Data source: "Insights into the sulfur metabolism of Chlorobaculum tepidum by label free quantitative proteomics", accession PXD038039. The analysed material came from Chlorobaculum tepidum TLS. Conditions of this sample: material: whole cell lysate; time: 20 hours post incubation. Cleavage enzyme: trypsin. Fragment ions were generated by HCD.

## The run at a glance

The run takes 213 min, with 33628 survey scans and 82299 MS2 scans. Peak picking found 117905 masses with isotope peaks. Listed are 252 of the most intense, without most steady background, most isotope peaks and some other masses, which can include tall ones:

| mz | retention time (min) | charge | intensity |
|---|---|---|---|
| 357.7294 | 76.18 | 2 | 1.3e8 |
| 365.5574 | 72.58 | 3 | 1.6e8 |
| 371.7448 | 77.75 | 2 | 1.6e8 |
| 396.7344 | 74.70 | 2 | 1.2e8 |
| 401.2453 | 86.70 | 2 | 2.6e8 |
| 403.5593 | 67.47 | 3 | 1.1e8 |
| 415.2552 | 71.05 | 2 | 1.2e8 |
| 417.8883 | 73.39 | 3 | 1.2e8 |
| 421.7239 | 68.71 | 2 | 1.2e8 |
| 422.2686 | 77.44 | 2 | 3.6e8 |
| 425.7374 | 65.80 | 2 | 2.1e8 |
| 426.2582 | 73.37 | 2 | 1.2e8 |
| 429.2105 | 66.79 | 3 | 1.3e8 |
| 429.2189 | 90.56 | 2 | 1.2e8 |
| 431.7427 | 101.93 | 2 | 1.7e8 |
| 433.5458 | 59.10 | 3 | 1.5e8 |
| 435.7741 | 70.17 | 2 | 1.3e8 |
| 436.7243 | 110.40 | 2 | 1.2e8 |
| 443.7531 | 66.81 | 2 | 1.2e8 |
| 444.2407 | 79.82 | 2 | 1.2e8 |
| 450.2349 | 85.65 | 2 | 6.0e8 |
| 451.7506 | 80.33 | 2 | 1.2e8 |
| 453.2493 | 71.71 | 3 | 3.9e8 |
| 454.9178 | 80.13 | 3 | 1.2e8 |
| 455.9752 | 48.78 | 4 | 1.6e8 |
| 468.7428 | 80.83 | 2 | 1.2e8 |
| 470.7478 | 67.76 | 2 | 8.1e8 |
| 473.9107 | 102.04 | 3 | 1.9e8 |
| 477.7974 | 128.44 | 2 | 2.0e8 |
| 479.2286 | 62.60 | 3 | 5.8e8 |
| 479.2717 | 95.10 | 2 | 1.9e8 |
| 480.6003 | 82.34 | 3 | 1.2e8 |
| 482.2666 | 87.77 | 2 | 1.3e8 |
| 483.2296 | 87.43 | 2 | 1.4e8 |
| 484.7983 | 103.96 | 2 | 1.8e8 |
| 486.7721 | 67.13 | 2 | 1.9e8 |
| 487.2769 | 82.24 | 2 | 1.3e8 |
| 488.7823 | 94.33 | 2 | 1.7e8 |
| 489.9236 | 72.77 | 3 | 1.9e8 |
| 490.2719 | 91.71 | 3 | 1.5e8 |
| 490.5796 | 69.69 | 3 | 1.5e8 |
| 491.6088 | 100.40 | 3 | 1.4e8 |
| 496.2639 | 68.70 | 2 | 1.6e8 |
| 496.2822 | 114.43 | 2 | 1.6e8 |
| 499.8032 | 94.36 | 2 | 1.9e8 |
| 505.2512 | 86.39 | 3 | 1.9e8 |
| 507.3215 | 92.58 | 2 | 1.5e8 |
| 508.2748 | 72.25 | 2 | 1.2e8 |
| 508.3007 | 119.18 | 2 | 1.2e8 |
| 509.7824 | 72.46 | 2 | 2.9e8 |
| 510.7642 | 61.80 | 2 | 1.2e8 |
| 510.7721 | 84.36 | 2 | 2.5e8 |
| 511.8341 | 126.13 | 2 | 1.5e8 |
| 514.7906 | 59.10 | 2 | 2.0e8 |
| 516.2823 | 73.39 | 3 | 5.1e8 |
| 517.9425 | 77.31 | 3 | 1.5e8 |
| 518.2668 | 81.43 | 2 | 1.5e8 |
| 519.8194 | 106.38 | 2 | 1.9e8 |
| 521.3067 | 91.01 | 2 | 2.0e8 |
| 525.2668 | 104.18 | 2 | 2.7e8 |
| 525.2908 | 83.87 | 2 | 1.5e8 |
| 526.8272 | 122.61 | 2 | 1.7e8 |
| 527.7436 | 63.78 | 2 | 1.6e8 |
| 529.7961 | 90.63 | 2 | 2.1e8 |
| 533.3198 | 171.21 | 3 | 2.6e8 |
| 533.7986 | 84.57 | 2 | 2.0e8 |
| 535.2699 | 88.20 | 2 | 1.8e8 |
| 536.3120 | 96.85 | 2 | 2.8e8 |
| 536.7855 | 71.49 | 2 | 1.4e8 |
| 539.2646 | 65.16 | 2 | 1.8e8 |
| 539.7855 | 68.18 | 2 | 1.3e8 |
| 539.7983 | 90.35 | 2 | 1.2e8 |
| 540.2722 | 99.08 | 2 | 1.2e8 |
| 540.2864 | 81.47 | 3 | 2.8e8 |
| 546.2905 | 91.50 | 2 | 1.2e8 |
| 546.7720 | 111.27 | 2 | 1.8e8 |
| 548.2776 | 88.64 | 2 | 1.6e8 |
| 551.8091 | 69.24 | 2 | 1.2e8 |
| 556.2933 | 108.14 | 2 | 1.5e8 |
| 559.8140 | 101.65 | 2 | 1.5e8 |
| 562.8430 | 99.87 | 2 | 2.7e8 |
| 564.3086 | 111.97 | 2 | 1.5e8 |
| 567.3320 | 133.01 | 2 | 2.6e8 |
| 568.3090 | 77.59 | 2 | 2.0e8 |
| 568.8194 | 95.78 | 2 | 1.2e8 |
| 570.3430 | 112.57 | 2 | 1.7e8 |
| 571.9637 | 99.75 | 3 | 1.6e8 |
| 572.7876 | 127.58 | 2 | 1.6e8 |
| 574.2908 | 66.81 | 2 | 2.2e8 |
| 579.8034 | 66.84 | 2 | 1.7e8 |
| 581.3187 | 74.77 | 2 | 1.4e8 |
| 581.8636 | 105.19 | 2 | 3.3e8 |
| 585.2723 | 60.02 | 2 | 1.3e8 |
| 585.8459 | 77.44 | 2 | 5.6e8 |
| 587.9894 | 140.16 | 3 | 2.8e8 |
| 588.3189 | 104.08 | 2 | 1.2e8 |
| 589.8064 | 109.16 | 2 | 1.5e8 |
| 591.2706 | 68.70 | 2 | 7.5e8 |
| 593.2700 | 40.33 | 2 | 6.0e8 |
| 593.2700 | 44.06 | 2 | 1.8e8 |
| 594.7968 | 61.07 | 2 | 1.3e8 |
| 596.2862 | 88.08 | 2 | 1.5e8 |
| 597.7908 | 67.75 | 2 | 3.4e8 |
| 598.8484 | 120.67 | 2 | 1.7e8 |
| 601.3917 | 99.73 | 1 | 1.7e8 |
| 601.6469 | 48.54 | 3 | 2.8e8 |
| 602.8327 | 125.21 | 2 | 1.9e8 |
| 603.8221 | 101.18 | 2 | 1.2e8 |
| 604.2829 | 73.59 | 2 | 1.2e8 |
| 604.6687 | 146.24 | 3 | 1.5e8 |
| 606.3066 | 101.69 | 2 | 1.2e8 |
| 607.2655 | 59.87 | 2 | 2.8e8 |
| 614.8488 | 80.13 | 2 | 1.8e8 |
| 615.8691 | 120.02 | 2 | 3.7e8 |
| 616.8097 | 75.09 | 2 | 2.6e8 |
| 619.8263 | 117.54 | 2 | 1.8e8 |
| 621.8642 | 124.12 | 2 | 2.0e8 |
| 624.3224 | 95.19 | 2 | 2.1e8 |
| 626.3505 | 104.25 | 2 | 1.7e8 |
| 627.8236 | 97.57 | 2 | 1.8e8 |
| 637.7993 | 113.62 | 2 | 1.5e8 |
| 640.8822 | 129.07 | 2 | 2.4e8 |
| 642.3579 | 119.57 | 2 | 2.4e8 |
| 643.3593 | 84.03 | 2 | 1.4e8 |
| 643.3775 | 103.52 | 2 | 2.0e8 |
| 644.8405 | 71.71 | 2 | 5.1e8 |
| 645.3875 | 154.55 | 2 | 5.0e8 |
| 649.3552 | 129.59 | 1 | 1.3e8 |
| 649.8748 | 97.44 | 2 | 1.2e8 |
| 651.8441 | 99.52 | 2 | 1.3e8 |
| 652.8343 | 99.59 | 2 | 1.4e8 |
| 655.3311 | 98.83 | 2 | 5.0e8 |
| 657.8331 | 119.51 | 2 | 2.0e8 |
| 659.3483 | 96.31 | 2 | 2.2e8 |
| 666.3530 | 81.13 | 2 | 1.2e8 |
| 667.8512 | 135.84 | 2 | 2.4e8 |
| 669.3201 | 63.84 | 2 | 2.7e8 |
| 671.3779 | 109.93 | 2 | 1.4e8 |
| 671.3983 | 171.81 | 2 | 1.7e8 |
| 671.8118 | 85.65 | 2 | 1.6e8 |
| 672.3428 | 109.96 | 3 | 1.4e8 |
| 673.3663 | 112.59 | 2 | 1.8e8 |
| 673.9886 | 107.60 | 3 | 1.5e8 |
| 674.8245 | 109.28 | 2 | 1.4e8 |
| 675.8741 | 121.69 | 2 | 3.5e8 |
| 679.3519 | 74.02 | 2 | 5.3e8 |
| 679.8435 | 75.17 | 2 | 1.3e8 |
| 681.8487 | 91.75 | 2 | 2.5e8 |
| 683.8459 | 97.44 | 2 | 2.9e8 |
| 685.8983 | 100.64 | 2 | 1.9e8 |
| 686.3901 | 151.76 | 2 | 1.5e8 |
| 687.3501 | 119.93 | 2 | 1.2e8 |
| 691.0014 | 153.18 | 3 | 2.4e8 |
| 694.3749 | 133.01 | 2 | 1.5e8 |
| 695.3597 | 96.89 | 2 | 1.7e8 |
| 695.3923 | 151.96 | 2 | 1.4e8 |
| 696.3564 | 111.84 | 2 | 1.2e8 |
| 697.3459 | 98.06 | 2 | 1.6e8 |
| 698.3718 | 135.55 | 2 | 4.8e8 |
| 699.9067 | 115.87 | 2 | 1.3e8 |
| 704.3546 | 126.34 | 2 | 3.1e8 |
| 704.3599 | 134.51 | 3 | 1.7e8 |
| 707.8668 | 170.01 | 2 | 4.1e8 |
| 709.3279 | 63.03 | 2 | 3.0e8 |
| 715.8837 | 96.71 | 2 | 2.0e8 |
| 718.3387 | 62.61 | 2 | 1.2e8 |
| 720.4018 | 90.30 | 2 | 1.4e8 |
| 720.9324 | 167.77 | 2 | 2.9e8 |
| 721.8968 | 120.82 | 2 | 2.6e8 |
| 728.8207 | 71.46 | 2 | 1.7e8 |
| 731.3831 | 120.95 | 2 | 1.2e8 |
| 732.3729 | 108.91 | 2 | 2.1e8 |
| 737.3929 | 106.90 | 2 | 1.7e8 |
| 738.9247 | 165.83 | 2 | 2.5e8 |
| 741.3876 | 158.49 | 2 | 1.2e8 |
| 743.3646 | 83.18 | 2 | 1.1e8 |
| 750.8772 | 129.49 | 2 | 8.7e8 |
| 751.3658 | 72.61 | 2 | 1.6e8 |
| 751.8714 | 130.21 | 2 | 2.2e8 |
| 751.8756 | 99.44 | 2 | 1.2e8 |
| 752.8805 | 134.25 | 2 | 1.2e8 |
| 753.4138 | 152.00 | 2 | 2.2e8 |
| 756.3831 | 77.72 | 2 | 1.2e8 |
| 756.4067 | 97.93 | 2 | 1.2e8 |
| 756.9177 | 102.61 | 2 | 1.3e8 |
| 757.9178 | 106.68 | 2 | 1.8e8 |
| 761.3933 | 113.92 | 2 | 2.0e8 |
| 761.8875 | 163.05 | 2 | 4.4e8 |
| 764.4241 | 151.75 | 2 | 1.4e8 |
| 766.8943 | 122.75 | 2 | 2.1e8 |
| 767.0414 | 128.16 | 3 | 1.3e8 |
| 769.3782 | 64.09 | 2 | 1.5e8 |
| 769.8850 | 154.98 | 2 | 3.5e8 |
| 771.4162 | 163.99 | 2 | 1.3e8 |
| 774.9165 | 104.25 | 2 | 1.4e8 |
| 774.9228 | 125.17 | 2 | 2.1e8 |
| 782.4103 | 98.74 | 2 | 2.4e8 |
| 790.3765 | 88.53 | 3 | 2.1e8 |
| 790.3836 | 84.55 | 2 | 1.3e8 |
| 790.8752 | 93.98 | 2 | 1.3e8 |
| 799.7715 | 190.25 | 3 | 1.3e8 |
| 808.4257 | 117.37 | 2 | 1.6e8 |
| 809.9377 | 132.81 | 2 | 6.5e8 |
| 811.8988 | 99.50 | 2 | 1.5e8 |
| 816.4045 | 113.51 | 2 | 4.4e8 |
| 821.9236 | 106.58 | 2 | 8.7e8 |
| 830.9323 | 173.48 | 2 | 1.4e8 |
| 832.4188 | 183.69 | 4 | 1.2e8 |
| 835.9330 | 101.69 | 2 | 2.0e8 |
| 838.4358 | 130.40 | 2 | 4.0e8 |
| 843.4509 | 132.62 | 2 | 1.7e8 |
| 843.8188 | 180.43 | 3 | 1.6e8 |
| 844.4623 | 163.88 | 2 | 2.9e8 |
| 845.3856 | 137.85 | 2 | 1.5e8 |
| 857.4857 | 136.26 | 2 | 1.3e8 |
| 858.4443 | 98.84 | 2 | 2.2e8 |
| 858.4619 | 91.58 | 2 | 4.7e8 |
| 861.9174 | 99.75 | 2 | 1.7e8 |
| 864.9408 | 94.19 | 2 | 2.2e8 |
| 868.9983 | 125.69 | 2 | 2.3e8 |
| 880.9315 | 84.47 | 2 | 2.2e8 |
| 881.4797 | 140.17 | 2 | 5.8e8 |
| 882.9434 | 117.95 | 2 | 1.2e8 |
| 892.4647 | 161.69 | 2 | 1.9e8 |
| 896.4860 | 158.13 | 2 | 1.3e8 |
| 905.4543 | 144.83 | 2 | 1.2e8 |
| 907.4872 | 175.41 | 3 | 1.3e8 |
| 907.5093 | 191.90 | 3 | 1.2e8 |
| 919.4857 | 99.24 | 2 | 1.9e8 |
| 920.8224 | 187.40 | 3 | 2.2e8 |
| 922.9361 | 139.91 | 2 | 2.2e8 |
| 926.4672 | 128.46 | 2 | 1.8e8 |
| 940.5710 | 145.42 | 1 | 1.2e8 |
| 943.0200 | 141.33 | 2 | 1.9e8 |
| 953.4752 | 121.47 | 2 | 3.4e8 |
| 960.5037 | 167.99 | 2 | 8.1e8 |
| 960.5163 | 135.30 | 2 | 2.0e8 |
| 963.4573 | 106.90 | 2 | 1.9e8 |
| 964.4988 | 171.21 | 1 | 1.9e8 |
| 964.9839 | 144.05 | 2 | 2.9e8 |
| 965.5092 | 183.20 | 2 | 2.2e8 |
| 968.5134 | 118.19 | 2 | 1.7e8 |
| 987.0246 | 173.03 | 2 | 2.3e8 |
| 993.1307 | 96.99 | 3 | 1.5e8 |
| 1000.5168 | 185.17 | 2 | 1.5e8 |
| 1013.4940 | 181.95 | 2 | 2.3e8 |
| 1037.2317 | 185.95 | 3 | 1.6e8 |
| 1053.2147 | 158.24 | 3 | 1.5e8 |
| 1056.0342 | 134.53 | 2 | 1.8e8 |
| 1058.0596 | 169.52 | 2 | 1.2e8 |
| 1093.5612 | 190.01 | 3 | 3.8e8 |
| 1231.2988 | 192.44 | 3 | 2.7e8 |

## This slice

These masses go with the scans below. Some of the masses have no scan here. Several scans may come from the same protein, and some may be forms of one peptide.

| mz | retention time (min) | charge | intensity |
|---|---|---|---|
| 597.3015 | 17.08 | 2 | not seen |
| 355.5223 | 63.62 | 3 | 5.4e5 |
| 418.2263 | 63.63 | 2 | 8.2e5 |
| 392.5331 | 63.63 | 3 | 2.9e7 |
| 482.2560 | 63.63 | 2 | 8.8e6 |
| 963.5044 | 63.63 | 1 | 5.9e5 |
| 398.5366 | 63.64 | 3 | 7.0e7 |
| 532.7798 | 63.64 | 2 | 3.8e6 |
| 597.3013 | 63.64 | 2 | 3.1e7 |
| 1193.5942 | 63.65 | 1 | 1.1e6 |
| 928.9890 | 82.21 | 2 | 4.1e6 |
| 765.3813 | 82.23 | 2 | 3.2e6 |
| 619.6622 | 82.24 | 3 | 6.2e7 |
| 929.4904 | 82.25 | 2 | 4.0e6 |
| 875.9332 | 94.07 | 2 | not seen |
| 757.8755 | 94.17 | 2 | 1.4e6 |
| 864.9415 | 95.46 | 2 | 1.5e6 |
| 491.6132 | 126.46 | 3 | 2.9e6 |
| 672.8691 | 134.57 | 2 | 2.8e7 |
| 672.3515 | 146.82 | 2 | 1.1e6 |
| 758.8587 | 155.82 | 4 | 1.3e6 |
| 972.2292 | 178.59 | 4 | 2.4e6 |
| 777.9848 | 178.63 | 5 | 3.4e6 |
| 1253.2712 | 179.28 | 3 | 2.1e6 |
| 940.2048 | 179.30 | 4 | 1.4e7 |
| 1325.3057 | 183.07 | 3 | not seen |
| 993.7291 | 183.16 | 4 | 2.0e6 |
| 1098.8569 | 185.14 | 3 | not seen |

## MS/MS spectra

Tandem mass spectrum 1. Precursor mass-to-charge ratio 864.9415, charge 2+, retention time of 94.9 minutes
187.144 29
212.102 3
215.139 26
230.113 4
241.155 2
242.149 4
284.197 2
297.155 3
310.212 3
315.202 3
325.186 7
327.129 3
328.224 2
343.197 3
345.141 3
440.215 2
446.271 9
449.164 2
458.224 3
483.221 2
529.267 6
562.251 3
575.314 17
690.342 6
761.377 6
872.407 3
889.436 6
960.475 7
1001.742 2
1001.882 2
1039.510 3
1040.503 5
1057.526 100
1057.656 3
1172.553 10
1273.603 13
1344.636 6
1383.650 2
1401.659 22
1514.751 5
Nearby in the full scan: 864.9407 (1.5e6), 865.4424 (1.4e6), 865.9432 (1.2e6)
Shortlist:
  TLIGATDPAQADEGTIR 0.99
Protein: Nucleoside diphosphate kinase (ndk, Q8KAZ6)
Assigned peaks:
187.144 29 a2
212.102 3 internal-GAT-H2O
215.139 26 b2
230.113 4 internal-GAT
241.155 2 n/a
242.149 4 internal-IGA
284.197 2 internal-LIG
297.155 3 internal-PAQ
310.212 3 b3-H2O
315.202 3 n/a
325.186 7 n/a
327.129 3 n/a
328.224 2 b3
343.197 3 internal-IGAT
345.141 3 internal-GATD
440.215 2 n/a
446.271 9 y4
449.164 2 n/a
458.224 3 n/a
483.221 2 internal-PAQAD
529.267 6 y10++
562.251 3 n/a
575.314 17 y5
690.342 6 y6
761.377 6 y7
872.407 3 y8-NH3
889.436 6 y8
960.475 7 y9
1001.742 2 n/a
1001.882 2 n/a
1039.510 3 y10-H2O
1040.503 5 y10-NH3
1057.526 100 y10
1057.656 3 n/a
1172.553 10 y11
1273.603 13 y12
1344.636 6 y13
1383.650 2 y14-H2O
1401.659 22 y14
1514.751 5 y15

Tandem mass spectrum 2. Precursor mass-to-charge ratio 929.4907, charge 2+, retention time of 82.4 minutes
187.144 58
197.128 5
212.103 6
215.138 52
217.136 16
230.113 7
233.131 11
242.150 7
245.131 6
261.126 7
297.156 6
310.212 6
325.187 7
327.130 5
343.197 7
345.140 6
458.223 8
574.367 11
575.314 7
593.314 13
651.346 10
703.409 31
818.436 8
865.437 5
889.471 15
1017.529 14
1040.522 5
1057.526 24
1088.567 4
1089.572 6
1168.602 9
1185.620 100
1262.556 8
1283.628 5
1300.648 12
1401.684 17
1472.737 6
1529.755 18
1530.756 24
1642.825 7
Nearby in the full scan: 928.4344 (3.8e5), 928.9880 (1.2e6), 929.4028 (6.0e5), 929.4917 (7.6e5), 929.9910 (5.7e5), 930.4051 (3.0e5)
Shortlist:
  TLIGATDPAQADEGTIRK picked at isotope +1 0.99
Protein: Nucleoside diphosphate kinase (ndk, Q8KAZ6)
Assigned peaks:
187.144 58 a2
197.128 5 b2-H2O
212.103 6 internal-GAT-H2O
215.138 52 b2
217.136 16 n/a
230.113 7 internal-GAT
233.131 11 n/a
242.150 7 internal-IGA
245.131 6 n/a
261.126 7 n/a
297.156 6 internal-PAQ
310.212 6 b3-H2O
325.187 7 n/a
327.130 5 n/a
343.197 7 internal-IGAT
345.140 6 internal-GATD
458.223 8 n/a
574.367 11 y5
575.314 7 n/a
593.314 13 y11++
651.346 10 n/a
703.409 31 y6
818.436 8 y7
865.437 5 n/a
889.471 15 y8
1017.529 14 y9
1040.522 5 n/a
1057.526 24 n/a
1088.567 4 y10
1089.572 6 y10 isotope
1168.602 9 y11-NH3
1185.620 100 y11
1262.556 8 n/a
1283.628 5 n/a
1300.648 12 y12
1401.684 17 y13
1472.737 6 y14
1529.755 18 y15
1530.756 24 y15 isotope
1642.825 7 y16

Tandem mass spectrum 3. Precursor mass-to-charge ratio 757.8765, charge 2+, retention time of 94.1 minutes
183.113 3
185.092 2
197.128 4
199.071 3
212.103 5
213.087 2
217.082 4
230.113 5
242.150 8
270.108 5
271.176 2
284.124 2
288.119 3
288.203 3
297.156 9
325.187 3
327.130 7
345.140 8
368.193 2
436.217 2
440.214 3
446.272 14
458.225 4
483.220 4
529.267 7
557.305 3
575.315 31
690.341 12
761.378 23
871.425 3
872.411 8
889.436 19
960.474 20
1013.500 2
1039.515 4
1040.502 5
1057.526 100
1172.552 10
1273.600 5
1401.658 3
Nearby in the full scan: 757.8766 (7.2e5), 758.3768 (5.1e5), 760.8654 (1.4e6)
Relative to scan 1, this peptide measures about 214.13 Da lighter. Recurring here: scan 1's y7, y8, y9, y10, y10++, y11, y12 and y14.
Shortlist:
  IGATDPAQADEGTIR 0.99
Protein: Nucleoside diphosphate kinase (ndk, Q8KAZ6)
Assigned peaks:
183.113 3 n/a
185.092 2 internal-DP-CO
197.128 4 n/a
199.071 3 internal-TD-H2O
212.103 5 internal-GAT-H2O
213.087 2 internal-DP
217.082 4 internal-TD
230.113 5 internal-GAT
242.150 8 b3
270.108 5 internal-ATD-H2O
271.176 2 y2-NH3
284.124 2 internal-DPA
288.119 3 internal-ATD
288.203 3 y2
297.156 9 internal-PAQ
325.187 3 b4-H2O
327.130 7 n/a
345.140 8 internal-GATD
368.193 2 internal-PAQA
436.217 2 y8-H2O++
440.214 3 b5-H2O
446.272 14 y4
458.225 4 b5
483.220 4 internal-PAQAD
529.267 7 y10++
557.305 3 y5-H2O
575.315 31 y5
690.341 12 y6
761.378 23 y7
871.425 3 y8-H2O
872.411 8 y8-NH3
889.436 19 y8
960.474 20 y9
1013.500 2 n/a
1039.515 4 y10-H2O
1040.502 5 y10-NH3
1057.526 100 y10
1172.552 10 y11
1273.600 5 y12
1401.658 3 y14

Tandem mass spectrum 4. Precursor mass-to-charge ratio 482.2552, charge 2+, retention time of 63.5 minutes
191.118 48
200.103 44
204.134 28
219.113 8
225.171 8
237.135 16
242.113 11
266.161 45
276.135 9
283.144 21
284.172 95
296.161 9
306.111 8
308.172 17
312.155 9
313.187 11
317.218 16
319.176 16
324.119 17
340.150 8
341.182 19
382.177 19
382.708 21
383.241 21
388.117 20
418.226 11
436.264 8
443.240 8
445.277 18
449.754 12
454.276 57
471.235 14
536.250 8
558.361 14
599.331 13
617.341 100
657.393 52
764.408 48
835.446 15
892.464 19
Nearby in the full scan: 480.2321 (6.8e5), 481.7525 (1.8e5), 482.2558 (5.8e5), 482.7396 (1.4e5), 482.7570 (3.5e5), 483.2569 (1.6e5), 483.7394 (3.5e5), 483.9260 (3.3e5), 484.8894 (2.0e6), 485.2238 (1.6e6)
Shortlist:
  AGAFYAVHK 0.99
Protein: Nucleoside diphosphate kinase (ndk, Q8KAZ6)
Assigned peaks:
191.118 48 internal-AF-CO
200.103 44 b3
204.134 28 n/a
219.113 8 internal-AF
225.171 8 n/a
237.135 16 internal-VH
242.113 11 n/a
266.161 45 y2-H2O
276.135 9 internal-GAF
283.144 21 n/a
284.172 95 y2
296.161 9 n/a
306.111 8 n/a
308.172 17 internal-AVH
312.155 9 n/a
313.187 11 n/a
317.218 16 n/a
319.176 16 n/a
324.119 17 n/a
340.150 8 n/a
341.182 19 n/a
382.177 19 internal-AFY
382.708 21 y6++
383.241 21 y3
388.117 20 n/a
418.226 11 y7++
436.264 8 y4-H2O
443.240 8 n/a
445.277 18 n/a
449.754 12 n/a
454.276 57 y4
471.235 14 internal-YAVH
536.250 8 n/a
558.361 14 n/a
599.331 13 n/a
617.341 100 y5
657.393 52 n/a
764.408 48 y6
835.446 15 y7
892.464 19 y8

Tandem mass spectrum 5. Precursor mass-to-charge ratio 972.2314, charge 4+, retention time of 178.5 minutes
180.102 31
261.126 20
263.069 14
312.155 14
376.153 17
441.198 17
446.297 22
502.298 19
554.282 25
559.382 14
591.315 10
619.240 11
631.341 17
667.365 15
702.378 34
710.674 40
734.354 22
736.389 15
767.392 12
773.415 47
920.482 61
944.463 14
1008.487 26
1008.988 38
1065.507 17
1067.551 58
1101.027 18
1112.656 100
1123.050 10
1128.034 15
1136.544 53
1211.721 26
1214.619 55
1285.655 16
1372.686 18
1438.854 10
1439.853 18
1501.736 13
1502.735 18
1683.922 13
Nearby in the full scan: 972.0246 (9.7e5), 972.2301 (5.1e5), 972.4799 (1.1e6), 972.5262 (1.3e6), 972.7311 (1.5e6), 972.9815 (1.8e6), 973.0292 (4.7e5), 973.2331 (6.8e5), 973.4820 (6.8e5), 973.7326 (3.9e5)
Shortlist:
  KLYADSKGENIIHGSDSAENAAIESAFFFAAEEVVR 0.90
Protein: Nucleoside diphosphate kinase (ndk, Q8KAZ6)
Assigned peaks:
180.102 31 n/a
261.126 20 n/a
263.069 14 n/a
312.155 14 n/a
376.153 17 n/a
441.198 17 n/a
446.297 22 n/a
502.298 19 y4
554.282 25 n/a
559.382 14 n/a
591.315 10 b5
619.240 11 n/a
631.341 17 y5
667.365 15 n/a
702.378 34 y6
710.674 40 b20+++
734.354 22 b21+++
736.389 15 n/a
767.392 12 n/a
773.415 47 y7
920.482 61 y8
944.463 14 n/a
1008.487 26 b19++
1008.988 38 b19++ isotope
1065.507 17 b20++
1067.551 58 y9
1101.027 18 b21++
1112.656 100 n/a
1123.050 10 n/a
1128.034 15 b22-NH3++
1136.544 53 b22++
1211.721 26 n/a
1214.619 55 y10
1285.655 16 y11
1372.686 18 y12
1438.854 10 n/a
1439.853 18 n/a
1501.736 13 y13
1502.735 18 y13 isotope
1683.922 13 n/a
Probably co-isolated: IM[Oxidation]DEGGLVPDDLIISLVK (2+, m/z 972.02): 261.126 -> b2, 376.153 -> b3, 446.297 -> y4, 559.382 -> y5, 619.240 -> b6, 1112.656 -> y10, 1211.721 -> y11, 1438.854 -> y14

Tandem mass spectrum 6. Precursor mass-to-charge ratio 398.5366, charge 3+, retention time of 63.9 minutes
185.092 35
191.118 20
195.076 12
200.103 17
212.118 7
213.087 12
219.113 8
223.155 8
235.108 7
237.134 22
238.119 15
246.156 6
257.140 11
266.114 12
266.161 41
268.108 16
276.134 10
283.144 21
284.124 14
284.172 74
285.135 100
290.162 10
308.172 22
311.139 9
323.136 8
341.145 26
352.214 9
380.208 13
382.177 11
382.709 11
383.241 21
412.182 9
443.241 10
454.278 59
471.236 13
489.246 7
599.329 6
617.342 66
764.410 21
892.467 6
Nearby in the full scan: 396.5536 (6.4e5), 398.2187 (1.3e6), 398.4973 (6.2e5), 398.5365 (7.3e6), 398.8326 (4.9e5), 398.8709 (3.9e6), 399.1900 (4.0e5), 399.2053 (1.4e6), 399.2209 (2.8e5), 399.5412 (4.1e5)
Against scan 4, this peptide measures about 230.09 Da heavier. The two peak together, so the shorter may have broken off the longer in the ion source. Shared peaks include scan 4's y2, y3, y4, y5, y6, y6++ and y8.
Shortlist:
  ETAGAFYAVHK 0.99
Protein: Nucleoside diphosphate kinase (ndk, Q8KAZ6)
Assigned peaks:
185.092 35 n/a
191.118 20 n/a
195.076 12 n/a
200.103 17 internal-AGA
212.118 7 n/a
213.087 12 b2-H2O
219.113 8 n/a
223.155 8 n/a
235.108 7 n/a
237.134 22 n/a
238.119 15 n/a
246.156 6 n/a
257.140 11 n/a
266.114 12 n/a
266.161 41 y2-H2O
268.108 16 n/a
276.134 10 internal-GAF
283.144 21 n/a
284.124 14 b3-H2O
284.172 74 y2
285.135 100 n/a
290.162 10 n/a
308.172 22 internal-AVH
311.139 9 n/a
323.136 8 n/a
341.145 26 b4-H2O
352.214 9 n/a
380.208 13 n/a
382.177 11 internal-AFY
382.709 11 y6++
383.241 21 y3
412.182 9 b5-H2O
443.241 10 n/a
454.278 59 y4
471.236 13 internal-YAVH
489.246 7 n/a
599.329 6 n/a
617.342 66 y5
764.410 21 y6
892.467 6 y8

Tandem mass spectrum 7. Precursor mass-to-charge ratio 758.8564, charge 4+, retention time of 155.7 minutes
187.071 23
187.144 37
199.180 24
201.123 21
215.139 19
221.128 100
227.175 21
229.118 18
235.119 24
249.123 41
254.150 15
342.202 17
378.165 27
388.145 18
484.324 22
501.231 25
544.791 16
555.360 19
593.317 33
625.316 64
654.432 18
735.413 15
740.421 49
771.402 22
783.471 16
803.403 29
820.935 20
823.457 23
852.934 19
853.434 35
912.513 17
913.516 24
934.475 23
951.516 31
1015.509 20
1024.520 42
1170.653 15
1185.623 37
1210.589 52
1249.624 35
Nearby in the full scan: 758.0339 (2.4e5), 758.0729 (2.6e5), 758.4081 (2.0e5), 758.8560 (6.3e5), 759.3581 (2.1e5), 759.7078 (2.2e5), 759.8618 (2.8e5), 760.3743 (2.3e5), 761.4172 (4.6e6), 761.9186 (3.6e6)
Shortlist: no peptide assigned

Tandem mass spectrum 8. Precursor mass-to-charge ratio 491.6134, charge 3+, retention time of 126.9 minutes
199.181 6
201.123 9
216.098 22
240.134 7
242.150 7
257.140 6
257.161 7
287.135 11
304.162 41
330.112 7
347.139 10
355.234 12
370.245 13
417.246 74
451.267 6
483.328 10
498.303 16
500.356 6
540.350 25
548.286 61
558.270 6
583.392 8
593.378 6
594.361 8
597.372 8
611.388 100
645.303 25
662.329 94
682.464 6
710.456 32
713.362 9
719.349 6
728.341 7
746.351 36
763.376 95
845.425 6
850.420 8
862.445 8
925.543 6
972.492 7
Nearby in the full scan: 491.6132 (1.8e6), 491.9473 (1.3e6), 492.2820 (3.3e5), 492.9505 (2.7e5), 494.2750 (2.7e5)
Shortlist:
  KQLIGAVTNMIER 0.99
Protein: Nucleoside diphosphate kinase (ndk, Q8KAZ6)
Assigned peaks:
199.181 6 n/a
201.123 9 internal-VT
216.098 22 internal-TN
240.134 7 b2-NH3
242.150 7 internal-QL
257.140 6 n/a
257.161 7 b2
287.135 11 y2-NH3
304.162 41 y2
330.112 7 n/a
347.139 10 internal-TNM
355.234 12 internal-QLI
370.245 13 b3
417.246 74 y3
451.267 6 n/a
483.328 10 b4
498.303 16 n/a
500.356 6 n/a
540.350 25 b5
548.286 61 y4
558.270 6 n/a
583.392 8 a6
593.378 6 b6-H2O
594.361 8 b6-NH3
597.372 8 n/a
611.388 100 b6
645.303 25 y5-NH3
662.329 94 y5
682.464 6 a7
710.456 32 b7
713.362 9 n/a
719.349 6 n/a
728.341 7 n/a
746.351 36 y6-NH3
763.376 95 y6
845.425 6 y7-NH3
850.420 8 n/a
862.445 8 y7
925.543 6 b9
972.492 7 y9-H2O

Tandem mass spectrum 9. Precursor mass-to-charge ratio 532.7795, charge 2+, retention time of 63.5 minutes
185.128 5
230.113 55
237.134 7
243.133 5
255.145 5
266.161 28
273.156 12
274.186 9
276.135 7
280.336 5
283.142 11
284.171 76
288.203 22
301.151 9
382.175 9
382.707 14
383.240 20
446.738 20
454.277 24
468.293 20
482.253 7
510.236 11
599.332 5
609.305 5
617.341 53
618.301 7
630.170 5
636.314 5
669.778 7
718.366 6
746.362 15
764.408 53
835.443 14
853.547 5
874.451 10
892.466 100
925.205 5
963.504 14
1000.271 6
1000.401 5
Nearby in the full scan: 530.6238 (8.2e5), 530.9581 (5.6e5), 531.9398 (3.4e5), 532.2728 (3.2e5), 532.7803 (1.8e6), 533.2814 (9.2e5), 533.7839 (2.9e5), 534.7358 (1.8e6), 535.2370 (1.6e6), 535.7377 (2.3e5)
Relative to scan 4, the neutral mass is about 101.05 Da heavier. The two peak together, so the shorter may have broken off the longer in the ion source. Shared peaks include that scan's y2, y3, y4, y5, y6, y6++, y7 and y8. Moved by the same mass: that scan's b3 to 301.151 (b4 here).
Shortlist:
  TAGAFYAVHK 0.99
Protein: Nucleoside diphosphate kinase (ndk, Q8KAZ6)
Assigned peaks:
185.128 5 n/a
230.113 55 b3
237.134 7 internal-VH
243.133 5 n/a
255.145 5 n/a
266.161 28 y2-H2O
273.156 12 a4
274.186 9 n/a
276.135 7 internal-GAF
280.336 5 n/a
283.142 11 b4-H2O
284.171 76 y2
288.203 22 n/a
301.151 9 b4
382.175 9 internal-AFY
382.707 14 y6++
383.240 20 y3
446.738 20 y8++
454.277 24 y4
468.293 20 n/a
482.253 7 y9++
510.236 11 n/a
599.332 5 n/a
609.305 5 n/a
617.341 53 y5
618.301 7 n/a
630.170 5 n/a
636.314 5 n/a
669.778 7 n/a
718.366 6 n/a
746.362 15 n/a
764.408 53 y6
835.443 14 y7
853.547 5 n/a
874.451 10 n/a
892.466 100 y8
925.205 5 n/a
963.504 14 y9
1000.271 6 n/a
1000.401 5 n/a

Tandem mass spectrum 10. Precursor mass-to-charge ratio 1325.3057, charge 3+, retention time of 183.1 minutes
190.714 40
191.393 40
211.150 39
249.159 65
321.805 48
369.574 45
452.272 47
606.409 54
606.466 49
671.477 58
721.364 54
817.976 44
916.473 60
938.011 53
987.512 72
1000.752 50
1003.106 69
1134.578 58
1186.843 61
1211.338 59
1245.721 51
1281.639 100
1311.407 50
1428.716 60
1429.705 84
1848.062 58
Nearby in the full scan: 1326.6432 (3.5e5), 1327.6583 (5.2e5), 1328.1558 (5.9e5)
Shortlist:
  LYADSKGENIIHGSDSAENAAIESAFFFAAEEVVRVD picked at isotope +2 0.55
  another sequence or form 0.45
Protein: Nucleoside diphosphate kinase (ndk, Q8KAZ6), if the peptide is right
Assigned peaks:
190.714 40 n/a
191.393 40 n/a
211.150 39 n/a
249.159 65 a2
321.805 48 n/a
369.574 45 n/a
452.272 47 n/a
606.409 54 n/a
606.466 49 n/a
671.477 58 n/a
721.364 54 n/a
817.976 44 n/a
916.473 60 y8
938.011 53 n/a
987.512 72 y9
1000.752 50 n/a
1003.106 69 n/a
1134.578 58 y10
1186.843 61 n/a
1211.338 59 n/a
1245.721 51 n/a
1281.639 100 y11
1311.407 50 n/a
1428.716 60 y12
1429.705 84 n/a
1848.062 58 n/a

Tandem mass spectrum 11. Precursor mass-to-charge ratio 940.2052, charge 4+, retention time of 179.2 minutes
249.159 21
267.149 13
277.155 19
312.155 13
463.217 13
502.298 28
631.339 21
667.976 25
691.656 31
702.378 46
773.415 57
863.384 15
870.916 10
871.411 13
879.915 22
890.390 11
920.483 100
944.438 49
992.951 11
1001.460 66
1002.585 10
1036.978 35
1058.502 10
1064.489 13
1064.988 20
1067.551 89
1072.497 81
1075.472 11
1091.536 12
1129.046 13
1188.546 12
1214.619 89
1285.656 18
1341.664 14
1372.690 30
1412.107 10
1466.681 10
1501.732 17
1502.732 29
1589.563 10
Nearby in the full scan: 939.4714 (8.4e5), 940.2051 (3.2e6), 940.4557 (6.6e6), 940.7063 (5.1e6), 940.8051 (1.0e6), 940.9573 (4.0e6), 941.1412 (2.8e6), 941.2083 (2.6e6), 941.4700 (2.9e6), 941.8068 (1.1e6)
Against scan 5, the neutral mass is about 128.10 Da lighter. Recurring here: that scan's y6, y7, y8, y9, y10, y11, y12 and y13. Shifted by that mass, divided by the ion's charge: scan 5's b5 to 463.217 (b4 here), b19++ to 944.438 (b18++ here), b20++ to 1001.460 (b19++ here), b20+++ to 667.976 (b19+++ here), b21++ to 1036.978 (b20++ here).
Shortlist:
  LYADSKGENIIHGSDSAENAAIESAFFFAAEEVVR 0.99
Protein: Nucleoside diphosphate kinase (ndk, Q8KAZ6)
Assigned peaks:
249.159 21 a2
267.149 13 n/a
277.155 19 b2
312.155 13 n/a
463.217 13 b4
502.298 28 y4
631.339 21 y5
667.976 25 b19+++
691.656 31 b20+++
702.378 46 y6
773.415 57 y7
863.384 15 n/a
870.916 10 b17-H2O++
871.411 13 b17-NH3++
879.915 22 b17++
890.390 11 n/a
920.483 100 y8
944.438 49 b18++
992.951 11 b19-NH3++
1001.460 66 b19++
1002.585 10 n/a
1036.978 35 b20++
1058.502 10 n/a
1064.489 13 n/a
1064.988 20 n/a
1067.551 89 y9
1072.497 81 b21++
1075.472 11 n/a
1091.536 12 b10
1129.046 13 b22++
1188.546 12 n/a
1214.619 89 y10
1285.656 18 y11
1341.664 14 n/a
1372.690 30 y12
1412.107 10 n/a
1466.681 10 n/a
1501.732 17 y13
1502.732 29 y13 isotope
1589.563 10 n/a

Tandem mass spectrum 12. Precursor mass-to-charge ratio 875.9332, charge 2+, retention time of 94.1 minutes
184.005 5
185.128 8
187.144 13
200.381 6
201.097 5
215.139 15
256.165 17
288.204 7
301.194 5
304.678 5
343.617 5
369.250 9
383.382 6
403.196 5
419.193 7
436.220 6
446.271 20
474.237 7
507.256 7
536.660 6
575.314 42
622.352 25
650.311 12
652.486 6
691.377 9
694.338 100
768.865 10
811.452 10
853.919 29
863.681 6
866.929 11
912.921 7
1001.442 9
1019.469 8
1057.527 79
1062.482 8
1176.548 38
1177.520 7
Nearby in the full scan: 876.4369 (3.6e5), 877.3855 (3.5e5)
Shortlist:
  TLIGATDPAQADEGTIR with a sodium ion in place of a proton (+21.982 Da) (unlocalised) 0.40
  another sequence or form 0.60
Protein: Nucleoside diphosphate kinase (ndk, Q8KAZ6), if the peptide is right
Assigned peaks:
184.005 5 n/a
185.128 8 n/a
187.144 13 a2
200.381 6 n/a
201.097 5 n/a
215.139 15 b2
256.165 17 n/a
288.204 7 y2
301.194 5 n/a
304.678 5 n/a
343.617 5 n/a
369.250 9 n/a
383.382 6 n/a
403.196 5 n/a
419.193 7 n/a
436.220 6 y8-H2O++
446.271 20 y4
474.237 7 n/a
507.256 7 n/a
536.660 6 n/a
575.314 42 y5
622.352 25 n/a
650.311 12 n/a
652.486 6 n/a
691.377 9 n/a
694.338 100 b7
768.865 10 y15++
811.452 10 n/a
853.919 29 n/a
863.681 6 n/a
866.929 11 precursor-H2O++
912.921 7 n/a
1001.442 9 n/a
1019.469 8 n/a
1057.527 79 y10
1062.482 8 n/a
1176.548 38 b12
1177.520 7 n/a

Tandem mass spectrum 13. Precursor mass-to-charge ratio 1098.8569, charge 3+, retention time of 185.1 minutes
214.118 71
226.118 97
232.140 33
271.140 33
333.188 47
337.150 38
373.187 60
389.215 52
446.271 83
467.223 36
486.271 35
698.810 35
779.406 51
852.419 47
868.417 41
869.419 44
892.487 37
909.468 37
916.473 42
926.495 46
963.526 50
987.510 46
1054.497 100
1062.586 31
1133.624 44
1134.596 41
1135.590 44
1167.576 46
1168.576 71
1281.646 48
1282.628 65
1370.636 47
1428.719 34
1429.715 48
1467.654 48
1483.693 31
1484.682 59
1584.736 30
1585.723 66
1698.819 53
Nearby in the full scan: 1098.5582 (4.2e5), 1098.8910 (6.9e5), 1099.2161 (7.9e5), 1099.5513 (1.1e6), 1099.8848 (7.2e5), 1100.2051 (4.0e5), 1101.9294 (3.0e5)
Shortlist:
  GENIIHGSDSAENAAIESAFFFAAEEVVRVD 0.60
  another sequence or form 0.40
Protein: Nucleoside diphosphate kinase (ndk, Q8KAZ6), if the peptide is right
Assigned peaks:
214.118 71 n/a
226.118 97 n/a
232.140 33 n/a
271.140 33 n/a
333.188 47 n/a
337.150 38 n/a
373.187 60 n/a
389.215 52 y3
446.271 83 n/a
467.223 36 n/a
486.271 35 n/a
698.810 35 n/a
779.406 51 n/a
852.419 47 n/a
868.417 41 n/a
869.419 44 n/a
892.487 37 n/a
909.468 37 n/a
916.473 42 y8
926.495 46 n/a
963.526 50 n/a
987.510 46 y9
1054.497 100 n/a
1062.586 31 n/a
1133.624 44 n/a
1134.596 41 n/a
1135.590 44 n/a
1167.576 46 n/a
1168.576 71 n/a
1281.646 48 y11
1282.628 65 n/a
1370.636 47 n/a
1428.719 34 y12
1429.715 48 y12 isotope
1467.654 48 n/a
1483.693 31 n/a
1484.682 59 n/a
1584.736 30 n/a
1585.723 66 n/a
1698.819 53 y15-NH3

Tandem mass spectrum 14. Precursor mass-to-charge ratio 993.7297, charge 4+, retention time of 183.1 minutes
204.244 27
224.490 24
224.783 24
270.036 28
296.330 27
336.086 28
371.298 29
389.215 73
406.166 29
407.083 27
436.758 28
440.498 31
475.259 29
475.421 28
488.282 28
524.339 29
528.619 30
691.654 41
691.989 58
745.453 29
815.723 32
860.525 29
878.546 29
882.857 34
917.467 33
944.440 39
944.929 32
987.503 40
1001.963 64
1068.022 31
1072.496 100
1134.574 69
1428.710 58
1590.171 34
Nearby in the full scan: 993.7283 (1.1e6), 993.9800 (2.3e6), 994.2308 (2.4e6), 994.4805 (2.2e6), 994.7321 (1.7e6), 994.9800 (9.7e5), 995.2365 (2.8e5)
Compared with scan 11, this peptide measures about 214.10 Da heavier. Recurring here: scan 11's b18++, b20+++ and b21++. Moved by the same mass: scan 11's y7 to 987.503 (y9 here), y8 to 1134.574 (y10 here), y10 to 1428.710 (y12 here).
Shortlist:
  LYADSKGENIIHGSDSAENAAIESAFFFAAEEVVRVD 0.60
  another sequence or form 0.40
Protein: Nucleoside diphosphate kinase (ndk, Q8KAZ6), if the peptide is right
Assigned peaks:
204.244 27 n/a
224.490 24 n/a
224.783 24 n/a
270.036 28 n/a
296.330 27 n/a
336.086 28 n/a
371.298 29 n/a
389.215 73 y3
406.166 29 n/a
407.083 27 n/a
436.758 28 n/a
440.498 31 n/a
475.259 29 n/a
475.421 28 n/a
488.282 28 y4
524.339 29 n/a
528.619 30 n/a
691.654 41 b20+++
691.989 58 b20+++ isotope
745.453 29 n/a
815.723 32 n/a
860.525 29 n/a
878.546 29 n/a
882.857 34 n/a
917.467 33 n/a
944.440 39 b18++
944.929 32 n/a
987.503 40 y9
1001.963 64 n/a
1068.022 31 n/a
1072.496 100 b21++
1134.574 69 y10
1428.710 58 y12
1590.171 34 n/a

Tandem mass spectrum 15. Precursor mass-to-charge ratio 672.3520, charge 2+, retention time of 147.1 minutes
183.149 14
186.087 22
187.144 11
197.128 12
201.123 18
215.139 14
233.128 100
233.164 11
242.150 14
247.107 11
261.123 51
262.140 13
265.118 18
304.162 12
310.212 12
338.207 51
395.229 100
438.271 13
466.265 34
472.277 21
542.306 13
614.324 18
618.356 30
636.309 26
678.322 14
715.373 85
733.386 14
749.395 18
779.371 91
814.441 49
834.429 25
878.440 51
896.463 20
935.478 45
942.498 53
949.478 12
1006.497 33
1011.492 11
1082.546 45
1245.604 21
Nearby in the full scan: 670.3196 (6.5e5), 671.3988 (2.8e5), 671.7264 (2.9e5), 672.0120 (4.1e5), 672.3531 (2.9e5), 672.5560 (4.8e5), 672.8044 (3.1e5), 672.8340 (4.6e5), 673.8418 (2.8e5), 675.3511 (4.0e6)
Shortlist:
  [Gln->pyro-Glu]-QLIGAVTNM[Oxidation]IER 0.99
Protein: Nucleoside diphosphate kinase (ndk, Q8KAZ6)
Assigned peaks:
183.149 14 n/a
186.087 22 n/a
187.144 11 n/a
197.128 12 a2
201.123 18 n/a
215.139 14 n/a
233.128 100 n/a
233.164 11 n/a
242.150 14 internal-IGA
247.107 11 n/a
261.123 51 n/a
262.140 13 n/a
265.118 18 n/a
304.162 12 y2
310.212 12 a3
338.207 51 b3
395.229 100 b4
438.271 13 a5
466.265 34 b5
472.277 21 n/a
542.306 13 n/a
614.324 18 y5-CH4SO
618.356 30 n/a
636.309 26 n/a
678.322 14 y5
715.373 85 y6-CH4SO
733.386 14 n/a
749.395 18 n/a
779.371 91 y6
814.441 49 y7-CH4SO
834.429 25 n/a
878.440 51 y7
896.463 20 n/a
935.478 45 n/a
942.498 53 y9-CH4SO
949.478 12 y8
1006.497 33 y9
1011.492 11 n/a
1082.546 45 n/a
1245.604 21 n/a

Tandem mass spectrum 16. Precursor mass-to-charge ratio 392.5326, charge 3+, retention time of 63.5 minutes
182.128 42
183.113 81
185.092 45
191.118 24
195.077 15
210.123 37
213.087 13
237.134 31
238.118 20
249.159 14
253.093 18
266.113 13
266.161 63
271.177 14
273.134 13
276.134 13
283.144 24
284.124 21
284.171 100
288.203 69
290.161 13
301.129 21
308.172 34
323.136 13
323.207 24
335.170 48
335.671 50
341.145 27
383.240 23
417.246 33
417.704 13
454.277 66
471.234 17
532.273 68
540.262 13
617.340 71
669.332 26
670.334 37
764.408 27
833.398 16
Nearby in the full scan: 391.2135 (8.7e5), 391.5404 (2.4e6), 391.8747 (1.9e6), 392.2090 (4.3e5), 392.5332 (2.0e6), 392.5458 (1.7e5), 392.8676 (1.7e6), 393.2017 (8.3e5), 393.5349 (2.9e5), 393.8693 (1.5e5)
Compared with scan 6, this peptide measures about 18.01 Da lighter. The peaks in common include scan 6's y2, y3, y4, y5 and y6.
Shortlist:
  [Glu->pyro-Glu]-ETAGAFYAVHK 0.65
  another sequence or form 0.35
Protein: Nucleoside diphosphate kinase (ndk, Q8KAZ6), if the peptide is right
Assigned peaks:
182.128 42 n/a
183.113 81 n/a
185.092 45 a2
191.118 24 n/a
195.077 15 b2-H2O
210.123 37 n/a
213.087 13 b2
237.134 31 n/a
238.118 20 n/a
249.159 14 n/a
253.093 18 n/a
266.113 13 b3-H2O
266.161 63 y2-H2O
271.177 14 n/a
273.134 13 n/a
276.134 13 internal-GAF
283.144 24 n/a
284.124 21 b3
284.171 100 y2
288.203 69 n/a
290.161 13 n/a
301.129 21 n/a
308.172 34 internal-AVH
323.136 13 b4-H2O
323.207 24 n/a
335.170 48 n/a
335.671 50 n/a
341.145 27 b4
383.240 23 y3
417.246 33 n/a
417.704 13 n/a
454.277 66 y4
471.234 17 internal-YAVH
532.273 68 n/a
540.262 13 n/a
617.340 71 y5
669.332 26 n/a
670.334 37 n/a
764.408 27 y6
833.398 16 n/a

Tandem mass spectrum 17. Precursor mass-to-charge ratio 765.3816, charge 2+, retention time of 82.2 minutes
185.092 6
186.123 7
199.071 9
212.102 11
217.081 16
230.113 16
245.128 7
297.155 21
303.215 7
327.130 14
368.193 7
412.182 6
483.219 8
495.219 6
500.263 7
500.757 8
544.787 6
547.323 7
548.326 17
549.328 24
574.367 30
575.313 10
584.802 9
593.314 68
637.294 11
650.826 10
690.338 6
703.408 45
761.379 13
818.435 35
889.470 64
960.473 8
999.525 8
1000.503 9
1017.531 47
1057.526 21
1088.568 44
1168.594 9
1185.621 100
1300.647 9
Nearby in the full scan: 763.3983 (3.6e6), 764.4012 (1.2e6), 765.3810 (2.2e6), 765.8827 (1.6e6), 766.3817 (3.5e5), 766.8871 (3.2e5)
Shortlist:
  GATDPAQADEGTIRK 0.99
Protein: Nucleoside diphosphate kinase (ndk, Q8KAZ6)
Assigned peaks:
185.092 6 n/a
186.123 7 n/a
199.071 9 internal-TD-H2O
212.102 11 b3-H2O
217.081 16 internal-TD
230.113 16 b3
245.128 7 n/a
297.155 21 internal-PAQ
303.215 7 y2
327.130 14 b4-H2O
368.193 7 internal-PAQA
412.182 6 internal-DPAQ
483.219 8 internal-PAQAD
495.219 6 b6-H2O
500.263 7 y9-H2O++
500.757 8 y9-NH3++
544.787 6 y10++
547.323 7 n/a
548.326 17 n/a
549.328 24 n/a
574.367 30 y5
575.313 10 n/a
584.802 9 y11-NH3++
593.314 68 y11++
637.294 11 n/a
650.826 10 y12++
690.338 6 n/a
703.408 45 y6
761.379 13 n/a
818.435 35 y7
889.470 64 y8
960.473 8 n/a
999.525 8 y9-H2O
1000.503 9 y9-NH3
1017.531 47 y9
1057.526 21 n/a
1088.568 44 y10
1168.594 9 y11-NH3
1185.621 100 y11
1300.647 9 y12

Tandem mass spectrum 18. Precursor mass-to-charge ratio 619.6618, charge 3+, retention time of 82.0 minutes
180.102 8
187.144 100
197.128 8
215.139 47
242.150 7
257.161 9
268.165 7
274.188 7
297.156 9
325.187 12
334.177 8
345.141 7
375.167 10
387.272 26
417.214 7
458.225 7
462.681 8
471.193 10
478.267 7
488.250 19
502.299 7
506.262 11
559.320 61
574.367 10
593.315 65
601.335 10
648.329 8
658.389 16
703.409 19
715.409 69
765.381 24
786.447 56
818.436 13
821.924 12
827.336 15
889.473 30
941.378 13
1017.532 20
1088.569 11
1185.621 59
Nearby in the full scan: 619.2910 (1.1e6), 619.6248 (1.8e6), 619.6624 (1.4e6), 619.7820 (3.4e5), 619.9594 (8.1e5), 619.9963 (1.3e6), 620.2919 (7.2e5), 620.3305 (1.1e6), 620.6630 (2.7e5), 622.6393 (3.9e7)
Compared with scan 1, the neutral mass is about 128.10 Da heavier. Shared peaks include scan 1's b2. Moved by the same mass: scan 1's y4 to 574.367 (y5 here), y5 to 703.409 (y6 here), y6 to 818.436 (y7 here), y7 to 889.473 (y8 here), y8 to 1017.532 (y9 here).
Shortlist:
  TLIGATDPAQADEGTIRK 0.99
Protein: Nucleoside diphosphate kinase (ndk, Q8KAZ6)
Assigned peaks:
180.102 8 n/a
187.144 100 a2
197.128 8 b2-H2O
215.139 47 b2
242.150 7 internal-IGA
257.161 9 n/a
268.165 7 n/a
274.188 7 n/a
297.156 9 internal-PAQ
325.187 12 n/a
334.177 8 n/a
345.141 7 internal-GATD
375.167 10 n/a
387.272 26 n/a
417.214 7 n/a
458.225 7 n/a
462.681 8 n/a
471.193 10 n/a
478.267 7 n/a
488.250 19 n/a
502.299 7 n/a
506.262 11 n/a
559.320 61 n/a
574.367 10 y5
593.315 65 y11++
601.335 10 n/a
648.329 8 n/a
658.389 16 n/a
703.409 19 y6
715.409 69 n/a
765.381 24 y15++
786.447 56 n/a
818.436 13 y7
821.924 12 y16++
827.336 15 n/a
889.473 30 y8
941.378 13 n/a
1017.532 20 y9
1088.569 11 y10
1185.621 59 y11
Probably co-isolated: LM[Oxidation]AHDENNEAGVGDLVR (3+, m/z 619.29): 274.188 -> y2, 387.272 -> y3, 502.299 -> y4, 559.320 -> y5, 658.389 -> y6, 715.409 -> y7, 786.447 -> y8, 827.336 -> b7, 941.378 -> b8

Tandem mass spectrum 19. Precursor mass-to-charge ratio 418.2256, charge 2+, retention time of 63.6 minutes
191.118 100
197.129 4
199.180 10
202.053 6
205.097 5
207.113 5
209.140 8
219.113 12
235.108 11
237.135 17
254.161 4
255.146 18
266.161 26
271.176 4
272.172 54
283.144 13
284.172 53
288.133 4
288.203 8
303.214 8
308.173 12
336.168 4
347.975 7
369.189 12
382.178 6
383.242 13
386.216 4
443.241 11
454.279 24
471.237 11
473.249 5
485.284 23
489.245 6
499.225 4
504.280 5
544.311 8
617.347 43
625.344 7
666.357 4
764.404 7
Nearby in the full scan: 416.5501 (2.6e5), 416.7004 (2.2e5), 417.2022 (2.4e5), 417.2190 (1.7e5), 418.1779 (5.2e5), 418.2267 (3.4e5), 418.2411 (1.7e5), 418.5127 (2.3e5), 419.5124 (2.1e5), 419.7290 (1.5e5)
Against scan 4, this peptide measures about 128.06 Da lighter. The two peak together, so the shorter may have broken off the longer in the ion source. Shared peaks include that scan's y2, y3, y4, y5 and y6.
Shortlist:
  AFYAVHK 0.99
Protein: Nucleoside diphosphate kinase (ndk, Q8KAZ6)
Assigned peaks:
191.118 100 a2
197.129 4 n/a
199.180 10 n/a
202.053 6 n/a
205.097 5 n/a
207.113 5 internal-YA-CO
209.140 8 internal-VH-CO
219.113 12 b2
235.108 11 internal-YA
237.135 17 internal-VH
254.161 4 n/a
255.146 18 n/a
266.161 26 y2-H2O
271.176 4 n/a
272.172 54 n/a
283.144 13 n/a
284.172 53 y2
288.133 4 n/a
288.203 8 n/a
303.214 8 n/a
308.173 12 internal-AVH
336.168 4 b6-H2O++
347.975 7 n/a
369.189 12 n/a
382.178 6 b3
383.242 13 y3
386.216 4 n/a
443.241 11 n/a
454.279 24 y4
471.237 11 internal-YAVH
473.249 5 n/a
485.284 23 n/a
489.245 6 n/a
499.225 4 n/a
504.280 5 n/a
544.311 8 n/a
617.347 43 y5
625.344 7 n/a
666.357 4 n/a
764.404 7 y6

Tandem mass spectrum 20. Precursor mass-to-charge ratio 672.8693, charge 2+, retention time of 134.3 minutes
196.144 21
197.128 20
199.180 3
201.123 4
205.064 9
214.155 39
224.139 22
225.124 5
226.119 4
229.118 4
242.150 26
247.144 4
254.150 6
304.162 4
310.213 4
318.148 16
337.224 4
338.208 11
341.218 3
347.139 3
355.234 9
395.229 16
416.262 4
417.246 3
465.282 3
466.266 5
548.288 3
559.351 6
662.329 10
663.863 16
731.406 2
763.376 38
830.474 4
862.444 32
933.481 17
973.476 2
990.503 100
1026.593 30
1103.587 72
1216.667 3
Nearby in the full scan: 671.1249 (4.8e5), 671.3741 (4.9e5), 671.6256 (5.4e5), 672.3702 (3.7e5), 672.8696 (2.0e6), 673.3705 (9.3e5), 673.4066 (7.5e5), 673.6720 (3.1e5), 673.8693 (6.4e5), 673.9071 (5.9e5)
Relative to scan 8, the neutral mass is about 128.09 Da lighter. Recurring here: scan 8's y2, y3, y4, y5, y6 and y7. Shifted by that mass: that scan's b3 to 242.150 (b2 here), b4 to 355.234 (b3 here).
Shortlist:
  QLIGAVTNMIER 0.99
Protein: Nucleoside diphosphate kinase (ndk, Q8KAZ6)
Assigned peaks:
196.144 21 n/a
197.128 20 n/a
199.180 3 n/a
201.123 4 internal-VT
205.064 9 n/a
214.155 39 a2
224.139 22 b2-H2O
225.124 5 b2-NH3
226.119 4 n/a
229.118 4 n/a
242.150 26 b2
247.144 4 n/a
254.150 6 n/a
304.162 4 y2
310.213 4 n/a
318.148 16 n/a
337.224 4 b3-H2O
338.208 11 b3-NH3
341.218 3 internal-IGAV
347.139 3 internal-TNM
355.234 9 b3
395.229 16 b4-NH3
416.262 4 n/a
417.246 3 y3
465.282 3 b5-H2O
466.266 5 b5-NH3
548.288 3 y4
559.351 6 n/a
662.329 10 y5
663.863 16 precursor-H2O++
731.406 2 n/a
763.376 38 y6
830.474 4 n/a
862.444 32 y7
933.481 17 y8
973.476 2 y9-NH3
990.503 100 y9
1026.593 30 n/a
1103.587 72 y10
1216.667 3 y11

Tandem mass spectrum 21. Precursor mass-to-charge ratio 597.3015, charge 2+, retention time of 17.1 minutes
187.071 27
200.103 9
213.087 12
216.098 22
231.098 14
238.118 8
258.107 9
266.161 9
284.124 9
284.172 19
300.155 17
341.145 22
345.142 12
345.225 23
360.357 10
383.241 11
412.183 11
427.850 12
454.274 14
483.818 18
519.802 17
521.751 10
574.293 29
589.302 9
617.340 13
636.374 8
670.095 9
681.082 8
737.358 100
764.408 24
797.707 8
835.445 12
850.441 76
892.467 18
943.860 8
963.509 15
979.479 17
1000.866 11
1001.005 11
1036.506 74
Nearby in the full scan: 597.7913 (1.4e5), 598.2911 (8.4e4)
Same neutral mass as scan 6, at another charge, but 47 min earlier. Recurring here: that scan's y2, y3, y4, y5, y6 and y8.
Shortlist:
  ETAGAFYAVHK 0.99
Protein: Nucleoside diphosphate kinase (ndk, Q8KAZ6)
Assigned peaks:
187.071 27 n/a
200.103 9 internal-AGA
213.087 12 b2-H2O
216.098 22 n/a
231.098 14 b2
238.118 8 n/a
258.107 9 n/a
266.161 9 y2-H2O
284.124 9 b3-H2O
284.172 19 y2
300.155 17 n/a
341.145 22 b4-H2O
345.142 12 n/a
345.225 23 n/a
360.357 10 n/a
383.241 11 y3
412.183 11 b5-H2O
427.850 12 n/a
454.274 14 y4
483.818 18 n/a
519.802 17 n/a
521.751 10 n/a
574.293 29 n/a
589.302 9 n/a
617.340 13 y5
636.374 8 n/a
670.095 9 n/a
681.082 8 n/a
737.358 100 n/a
764.408 24 y6
797.707 8 n/a
835.445 12 y7
850.441 76 n/a
892.467 18 y8
943.860 8 n/a
963.509 15 y9
979.479 17 n/a
1000.866 11 n/a
1001.005 11 n/a
1036.506 74 n/a

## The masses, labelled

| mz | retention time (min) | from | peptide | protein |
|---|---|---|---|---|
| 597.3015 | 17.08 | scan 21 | ETAGAFYAVHK | ndk |
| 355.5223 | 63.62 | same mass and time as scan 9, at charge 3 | TAGAFYAVHK | ndk |
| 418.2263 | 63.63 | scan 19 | AFYAVHK | ndk |
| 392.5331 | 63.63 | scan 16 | [Glu->pyro-Glu]-ETAGAFYAVHK (uncertain) | ndk, if the peptide is right |
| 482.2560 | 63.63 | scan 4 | AGAFYAVHK | ndk |
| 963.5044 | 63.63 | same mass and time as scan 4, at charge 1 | AGAFYAVHK | ndk |
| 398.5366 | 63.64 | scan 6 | ETAGAFYAVHK | ndk |
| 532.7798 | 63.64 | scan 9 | TAGAFYAVHK | ndk |
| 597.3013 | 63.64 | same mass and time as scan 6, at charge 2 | ETAGAFYAVHK | ndk |
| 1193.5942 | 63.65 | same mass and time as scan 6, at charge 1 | ETAGAFYAVHK | ndk |
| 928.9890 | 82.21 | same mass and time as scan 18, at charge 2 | TLIGATDPAQADEGTIRK | ndk |
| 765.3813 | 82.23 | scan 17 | GATDPAQADEGTIRK | ndk |
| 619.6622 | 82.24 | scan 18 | TLIGATDPAQADEGTIRK | ndk |
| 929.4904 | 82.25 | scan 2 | TLIGATDPAQADEGTIRK picked at isotope +1 | ndk |
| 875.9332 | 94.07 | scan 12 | TLIGATDPAQADEGTIR with a sodium ion in place of a proton (+21.982 Da); the site is not settled (only a guess) | ndk, if the peptide is right |
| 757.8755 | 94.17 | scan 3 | IGATDPAQADEGTIR | ndk |
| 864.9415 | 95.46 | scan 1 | TLIGATDPAQADEGTIR | ndk |
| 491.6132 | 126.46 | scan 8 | KQLIGAVTNMIER | ndk |
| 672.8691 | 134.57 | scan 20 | QLIGAVTNMIER | ndk |
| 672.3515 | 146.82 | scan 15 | [Gln->pyro-Glu]-QLIGAVTNM[Oxidation]IER | ndk |
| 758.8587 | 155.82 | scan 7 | unassigned | - |
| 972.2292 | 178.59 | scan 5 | KLYADSKGENIIHGSDSAENAAIESAFFFAAEEVVR | ndk |
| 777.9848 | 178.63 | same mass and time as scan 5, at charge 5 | KLYADSKGENIIHGSDSAENAAIESAFFFAAEEVVR | ndk |
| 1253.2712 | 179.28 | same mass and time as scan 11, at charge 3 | LYADSKGENIIHGSDSAENAAIESAFFFAAEEVVR | ndk |
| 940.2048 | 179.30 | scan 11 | LYADSKGENIIHGSDSAENAAIESAFFFAAEEVVR | ndk |
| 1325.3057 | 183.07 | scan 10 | LYADSKGENIIHGSDSAENAAIESAFFFAAEEVVRVD picked at isotope +2 (uncertain) | ndk, if the peptide is right |
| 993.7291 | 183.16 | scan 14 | LYADSKGENIIHGSDSAENAAIESAFFFAAEEVVRVD (uncertain) | ndk, if the peptide is right |
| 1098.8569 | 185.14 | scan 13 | GENIIHGSDSAENAAIESAFFFAAEEVVRVD (uncertain) | ndk, if the peptide is right |

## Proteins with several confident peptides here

- Scans 1, 2, 3, 4, 5, 6, 8, 9, 11, 15, 17, 18, 19, 20 and 21: 12 peptides of Nucleoside diphosphate kinase (ndk, Q8KAZ6). These scans cover residues 15-27, 43-53 and 86-138 of its 140 residues. Scans 10, 12, 13, 14 and 16 may belong here too.